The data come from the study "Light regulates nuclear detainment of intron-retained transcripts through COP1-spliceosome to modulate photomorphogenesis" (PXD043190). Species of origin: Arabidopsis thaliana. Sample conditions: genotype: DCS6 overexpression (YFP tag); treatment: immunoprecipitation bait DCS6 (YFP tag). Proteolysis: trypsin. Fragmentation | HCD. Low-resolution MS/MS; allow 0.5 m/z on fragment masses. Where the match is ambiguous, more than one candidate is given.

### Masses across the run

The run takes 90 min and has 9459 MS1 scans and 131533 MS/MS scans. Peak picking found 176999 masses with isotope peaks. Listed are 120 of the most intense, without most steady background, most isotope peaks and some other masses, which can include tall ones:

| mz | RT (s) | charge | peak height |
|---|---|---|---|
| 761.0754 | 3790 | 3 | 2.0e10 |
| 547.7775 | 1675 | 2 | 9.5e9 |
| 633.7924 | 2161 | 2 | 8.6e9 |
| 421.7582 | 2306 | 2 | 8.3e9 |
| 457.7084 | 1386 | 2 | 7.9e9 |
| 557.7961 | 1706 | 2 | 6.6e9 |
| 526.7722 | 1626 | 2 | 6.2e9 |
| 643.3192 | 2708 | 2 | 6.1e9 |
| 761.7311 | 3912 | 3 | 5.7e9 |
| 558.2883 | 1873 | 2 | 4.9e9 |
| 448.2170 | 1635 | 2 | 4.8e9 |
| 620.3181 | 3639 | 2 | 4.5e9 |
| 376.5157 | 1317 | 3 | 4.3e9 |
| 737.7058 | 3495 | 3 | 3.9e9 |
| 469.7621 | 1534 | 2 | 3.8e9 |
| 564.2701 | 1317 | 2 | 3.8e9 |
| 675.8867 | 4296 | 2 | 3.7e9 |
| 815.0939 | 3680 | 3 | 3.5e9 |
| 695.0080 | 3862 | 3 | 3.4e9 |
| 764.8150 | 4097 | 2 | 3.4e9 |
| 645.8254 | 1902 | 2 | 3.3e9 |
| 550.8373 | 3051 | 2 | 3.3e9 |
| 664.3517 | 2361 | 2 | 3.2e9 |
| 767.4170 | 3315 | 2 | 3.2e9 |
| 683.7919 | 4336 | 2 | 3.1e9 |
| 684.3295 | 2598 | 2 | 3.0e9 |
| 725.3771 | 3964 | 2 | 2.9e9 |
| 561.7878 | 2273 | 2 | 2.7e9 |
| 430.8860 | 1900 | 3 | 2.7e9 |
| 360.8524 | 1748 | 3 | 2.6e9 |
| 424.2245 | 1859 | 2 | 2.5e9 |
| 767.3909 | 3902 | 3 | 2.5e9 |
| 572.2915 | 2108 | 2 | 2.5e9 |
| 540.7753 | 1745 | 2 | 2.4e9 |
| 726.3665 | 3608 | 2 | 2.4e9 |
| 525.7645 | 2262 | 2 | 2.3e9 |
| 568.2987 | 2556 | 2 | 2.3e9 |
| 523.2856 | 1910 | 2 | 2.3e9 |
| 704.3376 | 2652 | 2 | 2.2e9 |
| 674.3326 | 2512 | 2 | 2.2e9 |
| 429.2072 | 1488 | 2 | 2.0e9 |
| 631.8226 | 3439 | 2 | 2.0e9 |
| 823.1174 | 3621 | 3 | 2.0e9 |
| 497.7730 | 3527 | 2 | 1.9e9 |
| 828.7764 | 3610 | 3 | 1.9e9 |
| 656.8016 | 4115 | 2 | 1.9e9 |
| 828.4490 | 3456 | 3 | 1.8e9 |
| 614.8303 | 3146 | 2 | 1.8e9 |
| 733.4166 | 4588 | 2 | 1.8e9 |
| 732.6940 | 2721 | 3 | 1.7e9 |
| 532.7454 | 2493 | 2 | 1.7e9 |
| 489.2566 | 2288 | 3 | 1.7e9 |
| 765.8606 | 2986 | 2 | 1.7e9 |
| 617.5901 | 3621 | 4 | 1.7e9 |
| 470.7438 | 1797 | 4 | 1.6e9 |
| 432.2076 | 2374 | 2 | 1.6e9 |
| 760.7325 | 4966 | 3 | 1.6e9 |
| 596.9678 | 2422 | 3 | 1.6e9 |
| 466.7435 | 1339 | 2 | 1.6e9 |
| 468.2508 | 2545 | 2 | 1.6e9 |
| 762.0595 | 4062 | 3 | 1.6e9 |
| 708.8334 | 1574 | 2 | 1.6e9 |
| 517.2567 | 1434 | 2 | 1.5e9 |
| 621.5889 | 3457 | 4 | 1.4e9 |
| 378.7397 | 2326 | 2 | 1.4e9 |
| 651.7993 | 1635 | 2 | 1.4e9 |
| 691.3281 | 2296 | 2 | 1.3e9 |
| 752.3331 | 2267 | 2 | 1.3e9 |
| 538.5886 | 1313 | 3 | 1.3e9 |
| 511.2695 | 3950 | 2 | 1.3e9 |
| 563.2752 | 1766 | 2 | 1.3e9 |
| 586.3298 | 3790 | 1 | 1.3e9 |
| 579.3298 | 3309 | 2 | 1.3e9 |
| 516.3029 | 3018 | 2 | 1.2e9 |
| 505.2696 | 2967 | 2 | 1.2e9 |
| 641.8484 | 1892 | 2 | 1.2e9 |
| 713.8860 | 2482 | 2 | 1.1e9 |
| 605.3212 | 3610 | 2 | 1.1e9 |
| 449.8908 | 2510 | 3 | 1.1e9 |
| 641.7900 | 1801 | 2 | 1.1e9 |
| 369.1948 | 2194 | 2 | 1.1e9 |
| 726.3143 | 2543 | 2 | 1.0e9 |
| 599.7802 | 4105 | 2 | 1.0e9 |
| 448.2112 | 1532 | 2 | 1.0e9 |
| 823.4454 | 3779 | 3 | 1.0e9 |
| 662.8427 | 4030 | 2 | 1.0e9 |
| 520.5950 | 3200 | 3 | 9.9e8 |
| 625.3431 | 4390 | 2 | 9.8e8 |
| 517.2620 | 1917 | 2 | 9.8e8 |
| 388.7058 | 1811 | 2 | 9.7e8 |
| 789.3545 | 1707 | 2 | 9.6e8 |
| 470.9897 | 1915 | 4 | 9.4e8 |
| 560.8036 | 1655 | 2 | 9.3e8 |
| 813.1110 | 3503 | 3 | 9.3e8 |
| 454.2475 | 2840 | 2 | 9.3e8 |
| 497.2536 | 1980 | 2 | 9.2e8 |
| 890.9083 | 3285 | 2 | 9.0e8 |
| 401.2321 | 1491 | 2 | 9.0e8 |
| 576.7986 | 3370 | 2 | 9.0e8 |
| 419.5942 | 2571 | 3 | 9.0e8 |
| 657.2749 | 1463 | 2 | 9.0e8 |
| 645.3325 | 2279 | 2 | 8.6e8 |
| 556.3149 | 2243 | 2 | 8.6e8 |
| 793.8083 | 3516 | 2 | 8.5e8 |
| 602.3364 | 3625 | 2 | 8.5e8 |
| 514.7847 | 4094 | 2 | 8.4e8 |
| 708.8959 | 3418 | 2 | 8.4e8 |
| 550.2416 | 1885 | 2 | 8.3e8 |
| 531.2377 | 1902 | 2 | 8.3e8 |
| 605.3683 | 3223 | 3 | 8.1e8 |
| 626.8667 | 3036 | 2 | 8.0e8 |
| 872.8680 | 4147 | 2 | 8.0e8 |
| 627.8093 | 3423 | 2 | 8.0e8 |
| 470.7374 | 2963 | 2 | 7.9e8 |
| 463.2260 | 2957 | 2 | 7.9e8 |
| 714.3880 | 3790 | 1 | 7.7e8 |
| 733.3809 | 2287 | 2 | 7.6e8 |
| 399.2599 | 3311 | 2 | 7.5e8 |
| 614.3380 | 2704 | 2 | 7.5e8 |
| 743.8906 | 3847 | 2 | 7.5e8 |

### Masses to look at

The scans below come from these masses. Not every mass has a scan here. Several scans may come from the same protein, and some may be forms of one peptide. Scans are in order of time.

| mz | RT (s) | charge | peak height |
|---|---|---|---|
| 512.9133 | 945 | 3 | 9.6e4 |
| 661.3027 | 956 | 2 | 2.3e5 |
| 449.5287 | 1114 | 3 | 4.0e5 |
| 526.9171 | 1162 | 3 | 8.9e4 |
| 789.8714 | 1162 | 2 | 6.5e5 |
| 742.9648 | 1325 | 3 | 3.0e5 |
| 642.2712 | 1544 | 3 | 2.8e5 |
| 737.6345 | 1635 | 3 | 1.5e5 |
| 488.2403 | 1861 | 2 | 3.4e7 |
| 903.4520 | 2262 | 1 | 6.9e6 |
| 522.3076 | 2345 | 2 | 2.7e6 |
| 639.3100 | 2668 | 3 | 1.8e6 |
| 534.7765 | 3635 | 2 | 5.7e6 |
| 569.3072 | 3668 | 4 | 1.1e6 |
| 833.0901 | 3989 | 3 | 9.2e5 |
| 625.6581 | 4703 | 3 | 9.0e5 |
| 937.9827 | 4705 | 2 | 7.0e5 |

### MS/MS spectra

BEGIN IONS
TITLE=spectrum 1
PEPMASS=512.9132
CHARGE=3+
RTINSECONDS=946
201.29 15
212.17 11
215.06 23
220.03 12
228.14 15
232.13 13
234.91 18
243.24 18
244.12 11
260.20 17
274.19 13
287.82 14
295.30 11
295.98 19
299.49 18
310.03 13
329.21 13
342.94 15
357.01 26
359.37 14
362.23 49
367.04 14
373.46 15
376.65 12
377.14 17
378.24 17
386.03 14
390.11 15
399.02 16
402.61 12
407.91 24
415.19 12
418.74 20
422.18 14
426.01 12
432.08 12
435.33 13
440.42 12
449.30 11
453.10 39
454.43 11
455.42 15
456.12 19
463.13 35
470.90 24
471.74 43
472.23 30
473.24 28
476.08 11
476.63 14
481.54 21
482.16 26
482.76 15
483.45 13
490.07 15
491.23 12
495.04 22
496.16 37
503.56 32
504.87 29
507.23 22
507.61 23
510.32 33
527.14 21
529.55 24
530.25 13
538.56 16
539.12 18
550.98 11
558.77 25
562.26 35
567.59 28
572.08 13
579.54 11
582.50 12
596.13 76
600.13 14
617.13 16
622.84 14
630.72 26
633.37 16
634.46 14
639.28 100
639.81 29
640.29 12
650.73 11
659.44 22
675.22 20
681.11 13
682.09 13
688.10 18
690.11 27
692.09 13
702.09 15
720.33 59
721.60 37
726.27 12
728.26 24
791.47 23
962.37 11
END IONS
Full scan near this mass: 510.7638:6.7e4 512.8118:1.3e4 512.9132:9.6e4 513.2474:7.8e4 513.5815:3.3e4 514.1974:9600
Peak assignments:
639.28	y16++
596.13	y15++
720.33	y7
362.23	y3
453.10	y10++ or b13++
562.26	y5
510.32	y12++
791.47	y8
260.20	b3
633.37	y6
232.13	a3
962.37	y11
Peptide: SATSGGGGGGGASAAESKK [very strong]
Source protein: Large ribosomal subunit protein P2y (RPP2B, Q9SLF7)

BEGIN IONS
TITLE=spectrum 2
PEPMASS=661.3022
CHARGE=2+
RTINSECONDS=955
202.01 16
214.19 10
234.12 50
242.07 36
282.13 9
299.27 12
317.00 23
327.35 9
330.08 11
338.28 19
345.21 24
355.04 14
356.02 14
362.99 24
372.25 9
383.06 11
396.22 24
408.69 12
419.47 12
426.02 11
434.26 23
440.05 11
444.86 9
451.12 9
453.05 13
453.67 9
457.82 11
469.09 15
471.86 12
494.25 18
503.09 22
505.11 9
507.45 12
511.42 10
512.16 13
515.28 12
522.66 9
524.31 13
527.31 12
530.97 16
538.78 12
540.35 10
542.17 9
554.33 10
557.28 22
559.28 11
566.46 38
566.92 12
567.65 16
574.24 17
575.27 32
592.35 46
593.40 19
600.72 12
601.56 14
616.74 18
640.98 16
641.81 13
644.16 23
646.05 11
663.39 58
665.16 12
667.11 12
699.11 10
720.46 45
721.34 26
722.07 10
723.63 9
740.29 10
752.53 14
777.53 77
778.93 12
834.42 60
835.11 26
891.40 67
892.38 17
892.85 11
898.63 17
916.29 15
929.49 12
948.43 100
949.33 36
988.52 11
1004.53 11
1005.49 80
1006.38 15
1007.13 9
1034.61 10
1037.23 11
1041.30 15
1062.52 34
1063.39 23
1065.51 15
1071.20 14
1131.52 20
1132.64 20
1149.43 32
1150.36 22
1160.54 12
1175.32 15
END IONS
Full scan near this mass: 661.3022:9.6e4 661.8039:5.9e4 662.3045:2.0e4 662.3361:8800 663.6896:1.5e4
Peak assignments:
948.43	y12
1005.49	y13
777.53	y9
891.40	y11
834.42	y10
663.39	y7
234.12	y2
592.35	y6
720.46	y8
242.07	b3-H2O
949.33	y12 M+1
1062.52	y14
1149.43	y15
575.27	y15++ or y6-NH3
721.34	y8 M+1
345.21	y3-H2O
1063.39	y14 M+1
434.26	y4
1150.36	y15 M+1
1131.52	y15-H2O
593.40	y6 M+1
892.38	y11 M+1
1006.38	y13 M+1
Peptide: ATSGGGGGGGASAAESK [very strong]
Source protein: Large ribosomal subunit protein P2y (RPP2B, Q9SLF7)

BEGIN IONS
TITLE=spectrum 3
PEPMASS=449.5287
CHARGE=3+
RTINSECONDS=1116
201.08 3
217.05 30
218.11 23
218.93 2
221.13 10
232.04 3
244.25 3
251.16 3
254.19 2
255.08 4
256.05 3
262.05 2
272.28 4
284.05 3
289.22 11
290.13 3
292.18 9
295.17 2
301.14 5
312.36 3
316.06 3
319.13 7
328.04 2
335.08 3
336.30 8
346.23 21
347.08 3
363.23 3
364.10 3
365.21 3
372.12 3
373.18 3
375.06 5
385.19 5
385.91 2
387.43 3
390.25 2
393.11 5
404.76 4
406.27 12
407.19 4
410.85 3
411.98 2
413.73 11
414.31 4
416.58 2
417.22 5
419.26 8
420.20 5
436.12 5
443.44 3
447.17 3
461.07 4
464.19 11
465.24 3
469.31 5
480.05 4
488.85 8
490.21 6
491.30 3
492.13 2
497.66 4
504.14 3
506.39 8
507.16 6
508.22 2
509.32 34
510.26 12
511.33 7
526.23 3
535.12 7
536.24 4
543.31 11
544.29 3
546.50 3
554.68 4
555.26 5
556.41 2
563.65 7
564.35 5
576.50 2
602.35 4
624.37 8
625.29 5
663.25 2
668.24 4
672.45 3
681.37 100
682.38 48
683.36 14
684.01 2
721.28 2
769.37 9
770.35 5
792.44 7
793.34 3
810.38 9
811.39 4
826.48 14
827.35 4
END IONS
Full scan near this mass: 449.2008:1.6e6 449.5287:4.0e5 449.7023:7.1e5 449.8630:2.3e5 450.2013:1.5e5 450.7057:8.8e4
Peak assignments:
826.48	y8
406.27	y4
543.31	y5
413.73	y8++
221.13	b2
769.37	y7
336.30	b3
393.11	b4
770.35	y7 M+1
407.19	y4 M+1
827.35	y8 M+1
544.29	y5 M+1
Peptide: GYDGQGPEHSSGR [very strong]
Source protein: 2-oxoglutarate dehydrogenase, mitochondrial (AT9943_LOCUS23167, A0A7G2FPY4)

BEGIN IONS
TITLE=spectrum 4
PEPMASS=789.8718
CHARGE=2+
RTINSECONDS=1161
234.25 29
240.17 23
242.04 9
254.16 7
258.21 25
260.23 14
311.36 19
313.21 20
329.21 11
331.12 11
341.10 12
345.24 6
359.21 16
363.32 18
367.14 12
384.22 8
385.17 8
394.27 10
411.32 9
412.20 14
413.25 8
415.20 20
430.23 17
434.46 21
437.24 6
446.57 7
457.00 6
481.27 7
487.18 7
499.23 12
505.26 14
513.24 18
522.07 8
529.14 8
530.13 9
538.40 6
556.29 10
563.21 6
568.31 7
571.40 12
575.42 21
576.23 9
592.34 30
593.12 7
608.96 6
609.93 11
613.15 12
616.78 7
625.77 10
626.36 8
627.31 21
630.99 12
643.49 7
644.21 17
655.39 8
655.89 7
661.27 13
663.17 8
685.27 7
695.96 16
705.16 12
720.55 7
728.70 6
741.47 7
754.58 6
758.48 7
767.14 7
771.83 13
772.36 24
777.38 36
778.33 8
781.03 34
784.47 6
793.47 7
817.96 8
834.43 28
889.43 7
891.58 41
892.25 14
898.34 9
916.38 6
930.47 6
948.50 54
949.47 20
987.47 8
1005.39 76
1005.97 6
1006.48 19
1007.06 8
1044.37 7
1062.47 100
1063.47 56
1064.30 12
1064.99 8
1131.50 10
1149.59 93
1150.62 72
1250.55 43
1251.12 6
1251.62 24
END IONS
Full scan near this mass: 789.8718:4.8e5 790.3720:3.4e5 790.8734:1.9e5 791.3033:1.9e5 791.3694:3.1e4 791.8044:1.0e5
Relative to scan 2, the neutral mass is about 257.14 Da heavier. The peaks in common include that scan's y6, y9, y10, y11, y12, y13, y14 and y15.
Peak assignments:
1062.47	y14
1149.59	y15
1005.39	y13
1150.62	y15 M+1
1063.47	y14 M+1
948.50	y12
1250.55	y16
891.58	y11
777.38	y9
781.03	p-H2O++
592.34	y6
234.25	y2
834.43	y10
258.21	b3
240.17	b3-H2O
949.47	y12 M+1
363.32	y3
430.23	b5
505.26	y5
412.20	b5-H2O
499.23	b6-H2O
705.16	y18++
329.21	b4
556.29	b7-H2O
778.33	y9 M+1
916.38	b13
930.47	y12-H2O
345.24	y3-H2O
784.47	b11-H2O
Peptide: VASATSGGGGGGGASAAESK [very strong]
Source protein: Large ribosomal subunit protein P2y (RPP2B, Q9SLF7)

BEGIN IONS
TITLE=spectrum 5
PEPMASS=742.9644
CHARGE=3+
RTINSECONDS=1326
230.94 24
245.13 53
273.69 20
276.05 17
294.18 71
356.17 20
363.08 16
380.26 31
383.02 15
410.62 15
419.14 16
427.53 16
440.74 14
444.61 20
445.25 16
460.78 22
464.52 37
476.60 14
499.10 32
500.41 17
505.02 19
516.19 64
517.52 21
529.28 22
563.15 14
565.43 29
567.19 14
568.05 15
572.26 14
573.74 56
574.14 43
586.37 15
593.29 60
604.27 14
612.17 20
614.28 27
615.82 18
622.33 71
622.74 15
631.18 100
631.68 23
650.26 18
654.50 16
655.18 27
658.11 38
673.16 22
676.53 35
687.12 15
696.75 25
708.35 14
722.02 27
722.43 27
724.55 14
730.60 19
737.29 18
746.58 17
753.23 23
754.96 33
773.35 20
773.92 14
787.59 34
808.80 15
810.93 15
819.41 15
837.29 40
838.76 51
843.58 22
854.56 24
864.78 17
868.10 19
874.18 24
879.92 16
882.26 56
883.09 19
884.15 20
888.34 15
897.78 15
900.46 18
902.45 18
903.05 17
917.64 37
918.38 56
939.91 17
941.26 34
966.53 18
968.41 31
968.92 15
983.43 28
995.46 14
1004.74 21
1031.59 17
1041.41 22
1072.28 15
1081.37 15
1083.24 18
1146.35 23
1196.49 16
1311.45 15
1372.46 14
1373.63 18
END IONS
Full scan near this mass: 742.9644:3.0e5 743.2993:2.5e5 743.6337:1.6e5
Peak assignments:
631.18	b10++
294.18	y2
622.33	b10-H2O++
516.19	b8++
593.29	y5
573.74	b9++
882.26	b14++
837.29	y7
658.11	b5
917.64	b15++
464.52	b11+++ or y4
787.59	b6
722.43	y6
1146.35	b9
753.23	b12++
737.29	p-H2O+++
966.53	y8
1196.49	y10
1311.45	y11
1081.37	y9
819.41	y7-H2O
Peptide: RKEEDEEDDDEDEEAVM(+15.99)K [very strong]
Source protein: PP2A regulatory subunit TAP46 (TAP46, Q8LDQ4)

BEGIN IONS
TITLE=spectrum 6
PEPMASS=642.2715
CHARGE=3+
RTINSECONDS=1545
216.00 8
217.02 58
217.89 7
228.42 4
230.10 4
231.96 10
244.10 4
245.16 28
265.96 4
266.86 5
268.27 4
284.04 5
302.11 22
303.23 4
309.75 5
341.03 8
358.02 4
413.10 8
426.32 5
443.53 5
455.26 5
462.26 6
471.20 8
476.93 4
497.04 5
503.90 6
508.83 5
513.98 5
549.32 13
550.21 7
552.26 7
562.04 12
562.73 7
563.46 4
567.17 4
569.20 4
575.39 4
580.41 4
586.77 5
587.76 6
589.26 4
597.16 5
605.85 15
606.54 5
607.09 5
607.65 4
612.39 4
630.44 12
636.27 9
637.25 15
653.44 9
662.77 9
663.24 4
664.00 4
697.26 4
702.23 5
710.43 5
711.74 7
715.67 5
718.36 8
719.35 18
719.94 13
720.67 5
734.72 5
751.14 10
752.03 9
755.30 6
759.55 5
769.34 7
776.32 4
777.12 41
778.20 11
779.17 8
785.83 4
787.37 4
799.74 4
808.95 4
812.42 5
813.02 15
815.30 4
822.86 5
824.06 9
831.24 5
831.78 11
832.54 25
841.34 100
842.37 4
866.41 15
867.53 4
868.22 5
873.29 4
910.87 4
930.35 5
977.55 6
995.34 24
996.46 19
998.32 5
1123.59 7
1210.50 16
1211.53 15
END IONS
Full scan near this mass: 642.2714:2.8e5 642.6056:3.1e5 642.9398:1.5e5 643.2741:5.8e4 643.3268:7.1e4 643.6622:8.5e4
Peak assignments:
841.34	y16++
217.02	a2
777.12	y14++
245.16	b2
995.34	y9
302.11	b3
996.46	y9 M+1
719.35	y13++
1210.50	y11
866.41	y8
1211.53	y11 M+1
605.85	y11++
549.32	y5
231.96	y2 or y4++
751.14	y7
653.44	y12-H2O++
636.27	y6
662.77	y12++
1123.59	y10
462.26	y4
930.35	b9
812.42	y15++
867.53	y8 M+1
697.26	b7-H2O
Peptide: DEGADNLSKEDDSSTEGR [very strong]
Source protein: Protein PEP-RELATED DEVELOPMENT ARRESTED 1, chloroplastic (PRDA1, Q1H5E9)

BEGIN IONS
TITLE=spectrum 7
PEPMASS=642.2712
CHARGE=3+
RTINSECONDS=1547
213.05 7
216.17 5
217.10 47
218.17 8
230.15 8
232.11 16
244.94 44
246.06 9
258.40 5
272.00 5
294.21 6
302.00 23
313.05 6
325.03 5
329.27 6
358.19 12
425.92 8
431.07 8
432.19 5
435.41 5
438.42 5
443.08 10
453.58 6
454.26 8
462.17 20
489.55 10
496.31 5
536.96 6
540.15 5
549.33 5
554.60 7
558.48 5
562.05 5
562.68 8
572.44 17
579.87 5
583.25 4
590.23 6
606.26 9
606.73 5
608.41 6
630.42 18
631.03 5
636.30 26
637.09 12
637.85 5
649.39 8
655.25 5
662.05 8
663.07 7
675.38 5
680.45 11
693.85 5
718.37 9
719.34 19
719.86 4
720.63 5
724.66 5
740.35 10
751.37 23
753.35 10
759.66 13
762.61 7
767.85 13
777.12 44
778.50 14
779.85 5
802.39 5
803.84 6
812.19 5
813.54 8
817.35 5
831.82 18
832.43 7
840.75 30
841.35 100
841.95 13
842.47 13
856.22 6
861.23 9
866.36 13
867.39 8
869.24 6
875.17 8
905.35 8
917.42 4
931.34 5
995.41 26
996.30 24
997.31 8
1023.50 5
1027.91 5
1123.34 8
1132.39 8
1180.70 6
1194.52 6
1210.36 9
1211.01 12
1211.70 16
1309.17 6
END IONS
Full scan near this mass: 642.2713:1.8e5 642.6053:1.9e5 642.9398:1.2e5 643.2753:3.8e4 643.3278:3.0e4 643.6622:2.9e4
The same precursor as scan 6 and at about the same time. The peaks in common include scan 6's y8, y9, y10, y11, y11++, y13++, y14++ and y16++.
Peak assignments:
841.35	y16++
217.10	a2
244.94	b2
777.12	y14++
636.30	y6
995.41	y9
751.37	y7
302.00	b3
462.17	y4
719.34	y13++
831.82	y16-H2O++
232.11	y2
866.36	y8
767.85	y14-H2O++
358.19	b7++
1210.36	y11
606.26	y11++
867.39	y8 M+1
905.35	y17++
1123.34	y10
549.33	y5
802.39	b8
Peptide: DEGADNLSKEDDSSTEGR [very strong]
Source protein: Protein PEP-RELATED DEVELOPMENT ARRESTED 1, chloroplastic (PRDA1, Q1H5E9)

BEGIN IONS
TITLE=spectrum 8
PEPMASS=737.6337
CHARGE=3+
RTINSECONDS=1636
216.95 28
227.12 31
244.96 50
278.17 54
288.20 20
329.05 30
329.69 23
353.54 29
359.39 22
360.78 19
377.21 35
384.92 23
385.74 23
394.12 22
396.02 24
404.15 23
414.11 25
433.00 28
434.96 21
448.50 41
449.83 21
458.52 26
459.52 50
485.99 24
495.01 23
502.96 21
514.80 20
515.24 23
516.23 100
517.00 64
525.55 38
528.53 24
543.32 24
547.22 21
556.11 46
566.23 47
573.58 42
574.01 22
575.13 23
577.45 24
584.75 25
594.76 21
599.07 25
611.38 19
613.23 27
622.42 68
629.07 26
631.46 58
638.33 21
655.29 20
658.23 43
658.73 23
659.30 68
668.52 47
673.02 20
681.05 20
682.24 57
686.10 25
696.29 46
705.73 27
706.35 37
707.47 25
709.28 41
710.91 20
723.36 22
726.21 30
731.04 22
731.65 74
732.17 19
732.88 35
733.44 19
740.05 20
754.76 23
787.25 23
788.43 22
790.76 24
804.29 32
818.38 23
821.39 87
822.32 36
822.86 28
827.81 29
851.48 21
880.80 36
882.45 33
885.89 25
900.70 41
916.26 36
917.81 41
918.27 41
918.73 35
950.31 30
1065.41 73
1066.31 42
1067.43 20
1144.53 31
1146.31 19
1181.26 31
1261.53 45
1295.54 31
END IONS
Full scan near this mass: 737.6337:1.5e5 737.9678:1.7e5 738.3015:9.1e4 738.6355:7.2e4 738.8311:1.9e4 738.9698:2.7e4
Relative to scan 5, the neutral mass is about 15.99 Da lighter. Shared peaks include scan 5's b5, b8++, b9++, b10++, b14++ and b15++. Moved by the same mass: scan 5's y2 to 278.17, y5 to 577.45, y6 to 706.35, y7 to 821.39, y8 to 950.31.
Peak assignments:
516.23	b8++
821.39	y7
731.65	p-H2O+++
1065.41	y9
631.46	b10++
278.17	y2
1261.53	b10
658.23	b5
573.58	b9++
1066.31	y9 M+1
917.81	b15++
706.35	y6
822.32	y7 M+1
377.21	y3
882.45	b14++
1295.54	y11
950.31	y8
543.32	b4
577.45	y5
329.69	b5++
Peptide: RKEEDEEDDDEDEEAVMK [very strong]
Source protein: PP2A regulatory subunit TAP46 (TAP46, Q8LDQ4)

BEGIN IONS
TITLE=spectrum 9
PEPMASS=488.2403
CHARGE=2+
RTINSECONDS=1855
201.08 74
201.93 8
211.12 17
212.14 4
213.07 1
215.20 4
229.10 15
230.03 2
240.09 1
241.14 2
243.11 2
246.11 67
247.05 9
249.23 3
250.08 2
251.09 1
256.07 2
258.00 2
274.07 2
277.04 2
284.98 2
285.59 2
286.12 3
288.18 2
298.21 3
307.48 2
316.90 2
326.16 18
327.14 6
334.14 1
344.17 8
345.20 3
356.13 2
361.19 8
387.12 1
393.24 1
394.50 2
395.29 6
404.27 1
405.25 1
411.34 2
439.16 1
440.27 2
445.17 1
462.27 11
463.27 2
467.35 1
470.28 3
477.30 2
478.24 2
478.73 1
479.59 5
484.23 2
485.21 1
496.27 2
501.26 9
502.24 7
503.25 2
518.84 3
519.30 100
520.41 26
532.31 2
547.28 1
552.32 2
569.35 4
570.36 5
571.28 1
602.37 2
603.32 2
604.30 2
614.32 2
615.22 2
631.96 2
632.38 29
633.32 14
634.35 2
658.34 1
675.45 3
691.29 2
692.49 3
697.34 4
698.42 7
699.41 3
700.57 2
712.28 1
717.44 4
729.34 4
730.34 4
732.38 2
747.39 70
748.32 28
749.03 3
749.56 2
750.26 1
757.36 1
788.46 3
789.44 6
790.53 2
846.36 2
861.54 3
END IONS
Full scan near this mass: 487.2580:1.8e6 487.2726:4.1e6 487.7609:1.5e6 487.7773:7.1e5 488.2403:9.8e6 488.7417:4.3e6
Peak assignments:
519.30	y5
201.08	a2
747.39	y7
246.11	y2
632.38	y6
748.32	y7 M+1
520.41	y5 M+1
326.16	b3-H2O
211.12	b2-H2O
229.10	b2
633.32	y6 M+1
462.27	y4
501.26	y5-H2O
361.19	y3
729.34	y7-H2O
614.32	y6-H2O
496.27	b5-H2O
846.36	y8
463.27	y4 M+1
Peptide: EVDLGTDAR [very strong]
Source protein: 10 kDa chaperonin 2, chloroplastic (CPN10-2, O80504)

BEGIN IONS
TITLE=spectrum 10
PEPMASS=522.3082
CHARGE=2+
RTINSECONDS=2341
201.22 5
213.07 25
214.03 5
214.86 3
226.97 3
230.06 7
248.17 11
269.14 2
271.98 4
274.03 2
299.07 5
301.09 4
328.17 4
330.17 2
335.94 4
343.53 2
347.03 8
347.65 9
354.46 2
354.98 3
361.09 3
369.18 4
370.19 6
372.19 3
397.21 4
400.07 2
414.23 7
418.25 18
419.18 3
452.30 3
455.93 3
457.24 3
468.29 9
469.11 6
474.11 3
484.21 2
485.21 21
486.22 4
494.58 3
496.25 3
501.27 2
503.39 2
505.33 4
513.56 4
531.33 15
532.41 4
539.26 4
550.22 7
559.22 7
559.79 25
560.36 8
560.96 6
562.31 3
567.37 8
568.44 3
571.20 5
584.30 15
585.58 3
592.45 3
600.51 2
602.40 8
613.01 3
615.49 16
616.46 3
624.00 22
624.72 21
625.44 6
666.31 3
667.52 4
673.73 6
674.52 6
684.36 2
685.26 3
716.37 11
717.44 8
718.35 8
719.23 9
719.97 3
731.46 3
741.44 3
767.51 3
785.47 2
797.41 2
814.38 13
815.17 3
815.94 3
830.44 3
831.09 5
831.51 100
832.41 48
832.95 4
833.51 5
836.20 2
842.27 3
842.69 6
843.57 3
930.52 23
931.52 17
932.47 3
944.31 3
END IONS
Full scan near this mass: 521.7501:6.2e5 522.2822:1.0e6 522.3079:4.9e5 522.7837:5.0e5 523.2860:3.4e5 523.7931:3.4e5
Peak assignments:
831.51	y8
832.41	y8 M+1
213.07	b2
930.52	y9
485.21	a5
418.25	y4
931.52	y9 M+1
584.30	y6-H2O
531.33	y5
814.38	y8-NH3
716.37	y7
248.17	y2
602.40	y6
414.23	a4
532.41	y5 M+1
328.17	b3
419.18	y4 M+1
496.25	b5-NH3
330.17	y3-NH3
Peptide: IVDNALAVTK [very strong]
Source protein: Partial AB-hydrolase lipase domain-containing protein (At1g73920, A0A654ENQ6)

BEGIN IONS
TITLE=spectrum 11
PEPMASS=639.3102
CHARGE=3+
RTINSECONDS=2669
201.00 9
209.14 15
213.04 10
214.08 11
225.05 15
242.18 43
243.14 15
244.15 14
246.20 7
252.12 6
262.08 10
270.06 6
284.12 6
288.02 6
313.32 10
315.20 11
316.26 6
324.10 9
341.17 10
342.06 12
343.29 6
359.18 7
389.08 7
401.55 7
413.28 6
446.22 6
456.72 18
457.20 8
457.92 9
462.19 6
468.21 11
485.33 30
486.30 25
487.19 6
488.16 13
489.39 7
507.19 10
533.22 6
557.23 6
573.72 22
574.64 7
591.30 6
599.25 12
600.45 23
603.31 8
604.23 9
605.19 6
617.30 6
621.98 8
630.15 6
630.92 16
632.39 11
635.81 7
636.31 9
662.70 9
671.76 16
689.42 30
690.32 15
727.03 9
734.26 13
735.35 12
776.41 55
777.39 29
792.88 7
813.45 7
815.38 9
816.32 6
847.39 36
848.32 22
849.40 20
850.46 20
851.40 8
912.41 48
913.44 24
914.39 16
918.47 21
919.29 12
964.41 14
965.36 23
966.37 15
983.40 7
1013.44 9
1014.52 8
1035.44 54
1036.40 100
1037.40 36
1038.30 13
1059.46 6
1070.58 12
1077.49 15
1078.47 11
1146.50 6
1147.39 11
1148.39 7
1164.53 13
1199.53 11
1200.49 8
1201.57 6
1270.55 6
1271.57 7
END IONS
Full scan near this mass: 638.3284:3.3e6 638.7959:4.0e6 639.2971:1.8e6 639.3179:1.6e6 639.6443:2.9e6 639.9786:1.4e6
Peak assignments:
912.41	y8
689.42	a7
913.44	y8 M+1
600.45	y11++
456.72	y8++
671.76	y13++
599.25	y5
1199.53	y11
468.21	y4-H2O
507.19	y9++
262.08	y2
815.38	y7
1013.44	y9
1200.49	y11 M+1
635.81	y12++
792.88	y15++
557.23	b5-H2O
1270.55	y12
591.30	y11-H2O++
446.22	b4
816.32	y7 M+1
Peptide: IAFNEAAGETPSELSHSR [very strong]
Source protein: Glycerol-3-phosphate acyltransferase, chloroplastic (ATS1, Q43307)

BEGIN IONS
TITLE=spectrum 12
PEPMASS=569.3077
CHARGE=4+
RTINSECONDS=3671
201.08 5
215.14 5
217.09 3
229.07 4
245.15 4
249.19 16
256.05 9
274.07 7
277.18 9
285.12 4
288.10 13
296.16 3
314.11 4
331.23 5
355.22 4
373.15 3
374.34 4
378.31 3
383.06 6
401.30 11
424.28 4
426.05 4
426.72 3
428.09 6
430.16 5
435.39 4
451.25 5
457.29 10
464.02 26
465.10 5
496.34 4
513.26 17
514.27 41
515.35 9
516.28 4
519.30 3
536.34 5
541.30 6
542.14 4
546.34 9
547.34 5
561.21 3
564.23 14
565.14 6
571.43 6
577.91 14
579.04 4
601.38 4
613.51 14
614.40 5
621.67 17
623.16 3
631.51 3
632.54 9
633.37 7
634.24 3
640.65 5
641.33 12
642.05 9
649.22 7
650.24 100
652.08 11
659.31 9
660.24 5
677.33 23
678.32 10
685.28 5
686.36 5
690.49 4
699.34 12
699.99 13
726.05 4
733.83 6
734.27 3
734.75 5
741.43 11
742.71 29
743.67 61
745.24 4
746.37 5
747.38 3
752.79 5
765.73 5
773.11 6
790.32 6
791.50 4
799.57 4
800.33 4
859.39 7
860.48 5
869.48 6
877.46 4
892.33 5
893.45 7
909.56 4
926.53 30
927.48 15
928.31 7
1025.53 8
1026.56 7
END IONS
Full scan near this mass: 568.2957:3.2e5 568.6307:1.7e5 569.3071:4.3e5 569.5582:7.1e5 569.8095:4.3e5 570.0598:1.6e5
Peak assignments:
650.24	y13++
514.27	y5
926.53	y9
742.71	y15++
464.02	y9++
677.33	b6
621.67	y12++
513.26	y10++
249.19	a2
927.48	y9 M+1
564.23	b5
613.51	y6
577.91	y11++
641.33	y13-NH3++ or y13-H2O++
699.34	y14++
741.43	y7
457.29	y4
678.32	b6 M+1
515.35	y5 M+1
277.18	b2
546.34	b5-H2O
659.31	b6-H2O
1025.53	y10
565.14	b5 M+1
869.48	y8
660.24	b6-H2O M+1
614.40	y6 M+1
877.46	b8
Peptide: YLTGEIISVGSEVGQQVGPGKR [very strong]
Source protein: 10 kDa chaperonin 2, chloroplastic (CPN10-2, O80504)

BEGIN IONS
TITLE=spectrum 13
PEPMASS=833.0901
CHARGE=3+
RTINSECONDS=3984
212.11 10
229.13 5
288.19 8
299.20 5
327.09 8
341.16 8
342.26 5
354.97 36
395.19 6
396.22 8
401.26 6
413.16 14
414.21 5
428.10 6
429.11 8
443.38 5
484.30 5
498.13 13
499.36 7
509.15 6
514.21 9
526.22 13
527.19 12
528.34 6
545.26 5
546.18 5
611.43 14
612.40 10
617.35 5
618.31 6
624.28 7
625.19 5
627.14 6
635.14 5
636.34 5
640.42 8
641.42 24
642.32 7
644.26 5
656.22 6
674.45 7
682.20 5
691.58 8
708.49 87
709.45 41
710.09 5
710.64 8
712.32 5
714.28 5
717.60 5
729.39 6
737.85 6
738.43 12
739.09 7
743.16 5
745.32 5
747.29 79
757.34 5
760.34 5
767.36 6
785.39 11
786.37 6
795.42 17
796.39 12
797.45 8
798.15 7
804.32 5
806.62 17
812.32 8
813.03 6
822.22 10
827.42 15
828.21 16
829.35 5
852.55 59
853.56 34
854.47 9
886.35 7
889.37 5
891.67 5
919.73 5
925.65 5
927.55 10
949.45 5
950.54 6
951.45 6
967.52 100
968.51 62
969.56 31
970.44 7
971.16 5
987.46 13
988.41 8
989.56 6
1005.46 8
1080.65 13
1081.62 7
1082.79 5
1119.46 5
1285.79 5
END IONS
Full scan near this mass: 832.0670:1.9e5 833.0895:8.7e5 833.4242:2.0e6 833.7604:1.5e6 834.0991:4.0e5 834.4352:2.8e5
Peak assignments:
967.52	y9
708.49	y6
747.29	y15++
968.51	y9 M+1
852.55	y8
354.97	y6++
853.56	y8 M+1
641.42	y12++
795.42	y7
827.42	p-H2O+++
611.43	y5
1080.65	y10
987.46	b9-H2O
785.39	b7-H2O
1005.46	b9
288.19	y2
327.09	b3-H2O
988.41	b9-H2O M+1
674.45	b6
1081.62	y10 M+1
401.26	y3
786.37	b7-H2O M+1
950.54	y9-NH3
545.26	b5
Peptide: WSATVEETTPGGSNIDGSPPLLIR [very strong]
Source protein: isocitrate dehydrogenase (NADP(+)) (AT9943_LOCUS3897, A0A7G2E0U0)

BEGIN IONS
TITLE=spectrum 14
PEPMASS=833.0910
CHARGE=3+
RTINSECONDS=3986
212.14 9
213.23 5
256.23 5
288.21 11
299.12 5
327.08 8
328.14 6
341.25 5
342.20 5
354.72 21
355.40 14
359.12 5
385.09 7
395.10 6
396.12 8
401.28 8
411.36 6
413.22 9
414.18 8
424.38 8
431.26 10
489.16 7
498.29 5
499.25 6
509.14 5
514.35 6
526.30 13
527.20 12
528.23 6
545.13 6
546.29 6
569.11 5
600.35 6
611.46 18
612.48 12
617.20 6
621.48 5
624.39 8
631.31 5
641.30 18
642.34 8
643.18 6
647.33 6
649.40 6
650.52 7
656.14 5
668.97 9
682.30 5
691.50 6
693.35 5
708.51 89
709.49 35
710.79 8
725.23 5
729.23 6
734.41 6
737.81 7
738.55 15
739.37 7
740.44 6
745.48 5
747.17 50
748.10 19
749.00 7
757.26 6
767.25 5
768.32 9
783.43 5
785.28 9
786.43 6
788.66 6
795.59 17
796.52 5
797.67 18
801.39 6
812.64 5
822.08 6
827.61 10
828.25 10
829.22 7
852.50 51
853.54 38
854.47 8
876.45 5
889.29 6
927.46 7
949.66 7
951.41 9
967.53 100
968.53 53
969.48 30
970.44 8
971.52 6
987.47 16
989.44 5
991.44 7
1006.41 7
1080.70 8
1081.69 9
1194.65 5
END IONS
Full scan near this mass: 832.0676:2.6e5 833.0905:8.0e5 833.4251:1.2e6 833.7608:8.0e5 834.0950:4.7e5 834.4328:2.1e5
The same precursor as scan 13 and at about the same time. Shared peaks include scan 13's y6, y6++, y7, y8, y9, y10, y12++ and y15++.
Peak assignments:
967.53	y9
708.51	y6
968.53	y9 M+1
852.50	y8
747.17	y15++
354.72	y6++
797.67	y16++
611.46	y5
641.30	y12++
795.59	y7
987.47	b9-H2O
288.21	y2
785.28	b7-H2O
1080.70	y10
327.08	b3-H2O
401.28	y3
691.50	y6-NH3
514.35	y4
796.52	y7 M+1
1194.65	y11
Peptide: WSATVEETTPGGSNIDGSPPLLIR [very strong]
Source protein: isocitrate dehydrogenase (NADP(+)) (AT9943_LOCUS3897, A0A7G2E0U0)

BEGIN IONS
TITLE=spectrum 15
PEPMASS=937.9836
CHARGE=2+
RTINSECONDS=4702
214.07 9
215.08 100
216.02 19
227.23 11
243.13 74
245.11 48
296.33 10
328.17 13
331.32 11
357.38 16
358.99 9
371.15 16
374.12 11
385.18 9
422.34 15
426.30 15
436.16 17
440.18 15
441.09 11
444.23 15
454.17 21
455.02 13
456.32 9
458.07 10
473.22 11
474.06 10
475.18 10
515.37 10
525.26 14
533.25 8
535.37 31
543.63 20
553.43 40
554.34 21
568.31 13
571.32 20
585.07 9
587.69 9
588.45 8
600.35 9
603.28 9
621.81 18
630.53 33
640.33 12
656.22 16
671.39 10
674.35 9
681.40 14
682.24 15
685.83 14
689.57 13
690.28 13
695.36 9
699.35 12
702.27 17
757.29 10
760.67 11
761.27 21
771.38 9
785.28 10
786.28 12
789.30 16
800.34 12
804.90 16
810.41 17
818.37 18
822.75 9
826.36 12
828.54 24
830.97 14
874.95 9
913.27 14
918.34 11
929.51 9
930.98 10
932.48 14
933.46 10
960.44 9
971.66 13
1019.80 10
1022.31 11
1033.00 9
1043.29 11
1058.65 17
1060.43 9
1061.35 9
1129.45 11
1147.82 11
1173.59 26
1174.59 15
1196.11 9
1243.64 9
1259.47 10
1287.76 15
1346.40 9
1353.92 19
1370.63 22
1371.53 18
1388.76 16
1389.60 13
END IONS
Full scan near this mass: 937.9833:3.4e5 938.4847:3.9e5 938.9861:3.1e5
Peak assignments:
215.08	b2
245.11	y2
553.43	b6-H2O
1173.59	b12
828.54	b9
1370.63	b14-H2O
454.17	b5-H2O
571.32	b6
1371.53	b14-H2O M+1
1058.65	b11
702.27	y6
810.41	b9-H2O
1388.76	b14
444.23	a5
1174.59	b12 M+1
681.40	b8-H2O
1389.60	b14 M+1
328.17	b3
699.35	b8
374.12	y3
227.23	y2-H2O
671.39	a8
385.18	b4
600.35	a7
Peptide: TILGSVGAETEDSQIELL [very strong]
Source protein: Large ribosomal subunit protein P2y (RPP2B, Q9SLF7)

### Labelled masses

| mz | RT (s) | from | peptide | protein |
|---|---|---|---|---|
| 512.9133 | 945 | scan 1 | SATSGGGGGGGASAAESKK | RPP2B |
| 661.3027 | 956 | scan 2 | ATSGGGGGGGASAAESK | RPP2B |
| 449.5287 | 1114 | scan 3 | GYDGQGPEHSSGR | 2-oxoglutarate dehydrogenase, mitochondrial (A0A7G2FPY4) |
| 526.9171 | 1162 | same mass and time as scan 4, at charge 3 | VASATSGGGGGGGASAAESK | RPP2B |
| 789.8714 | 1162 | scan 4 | VASATSGGGGGGGASAAESK | RPP2B |
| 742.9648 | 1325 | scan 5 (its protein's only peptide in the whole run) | RKEEDEEDDDEDEEAVM(+15.99)K | TAP46 (rests on one peptide) |
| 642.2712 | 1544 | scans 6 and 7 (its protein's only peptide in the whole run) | DEGADNLSKEDDSSTEGR | PRDA1 (rests on one peptide) |
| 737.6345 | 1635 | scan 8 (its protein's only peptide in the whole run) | RKEEDEEDDDEDEEAVMK | TAP46 (rests on one peptide) |
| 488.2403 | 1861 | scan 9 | EVDLGTDAR | CPN10-2 |
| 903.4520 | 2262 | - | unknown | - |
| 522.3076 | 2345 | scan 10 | IVDNALAVTK | Partial AB-hydrolase lipase domain-containing protein (A0A654ENQ6) |
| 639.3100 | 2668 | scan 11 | IAFNEAAGETPSELSHSR | ATS1 |
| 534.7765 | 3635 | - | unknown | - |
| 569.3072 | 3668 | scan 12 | YLTGEIISVGSEVGQQVGPGKR | CPN10-2 |
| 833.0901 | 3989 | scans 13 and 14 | WSATVEETTPGGSNIDGSPPLLIR | isocitrate dehydrogenase (NADP(+)) (A0A7G2E0U0) |
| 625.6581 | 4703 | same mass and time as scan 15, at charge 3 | TILGSVGAETEDSQIELL | RPP2B |
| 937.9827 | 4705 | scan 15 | TILGSVGAETEDSQIELL | RPP2B |

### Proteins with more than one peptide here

- Scans 1, 2, 4 and 15: 4 peptides of Large ribosomal subunit protein P2y (RPP2B, Q9SLF7). These scans cover residues 25-42 and 75-95 of its 115 residues.
- Scans 9 and 12: 2 peptides of 10 kDa chaperonin 2, chloroplastic (CPN10-2, O80504). These scans cover residues 86-107 and 117-125 of its 139 residues.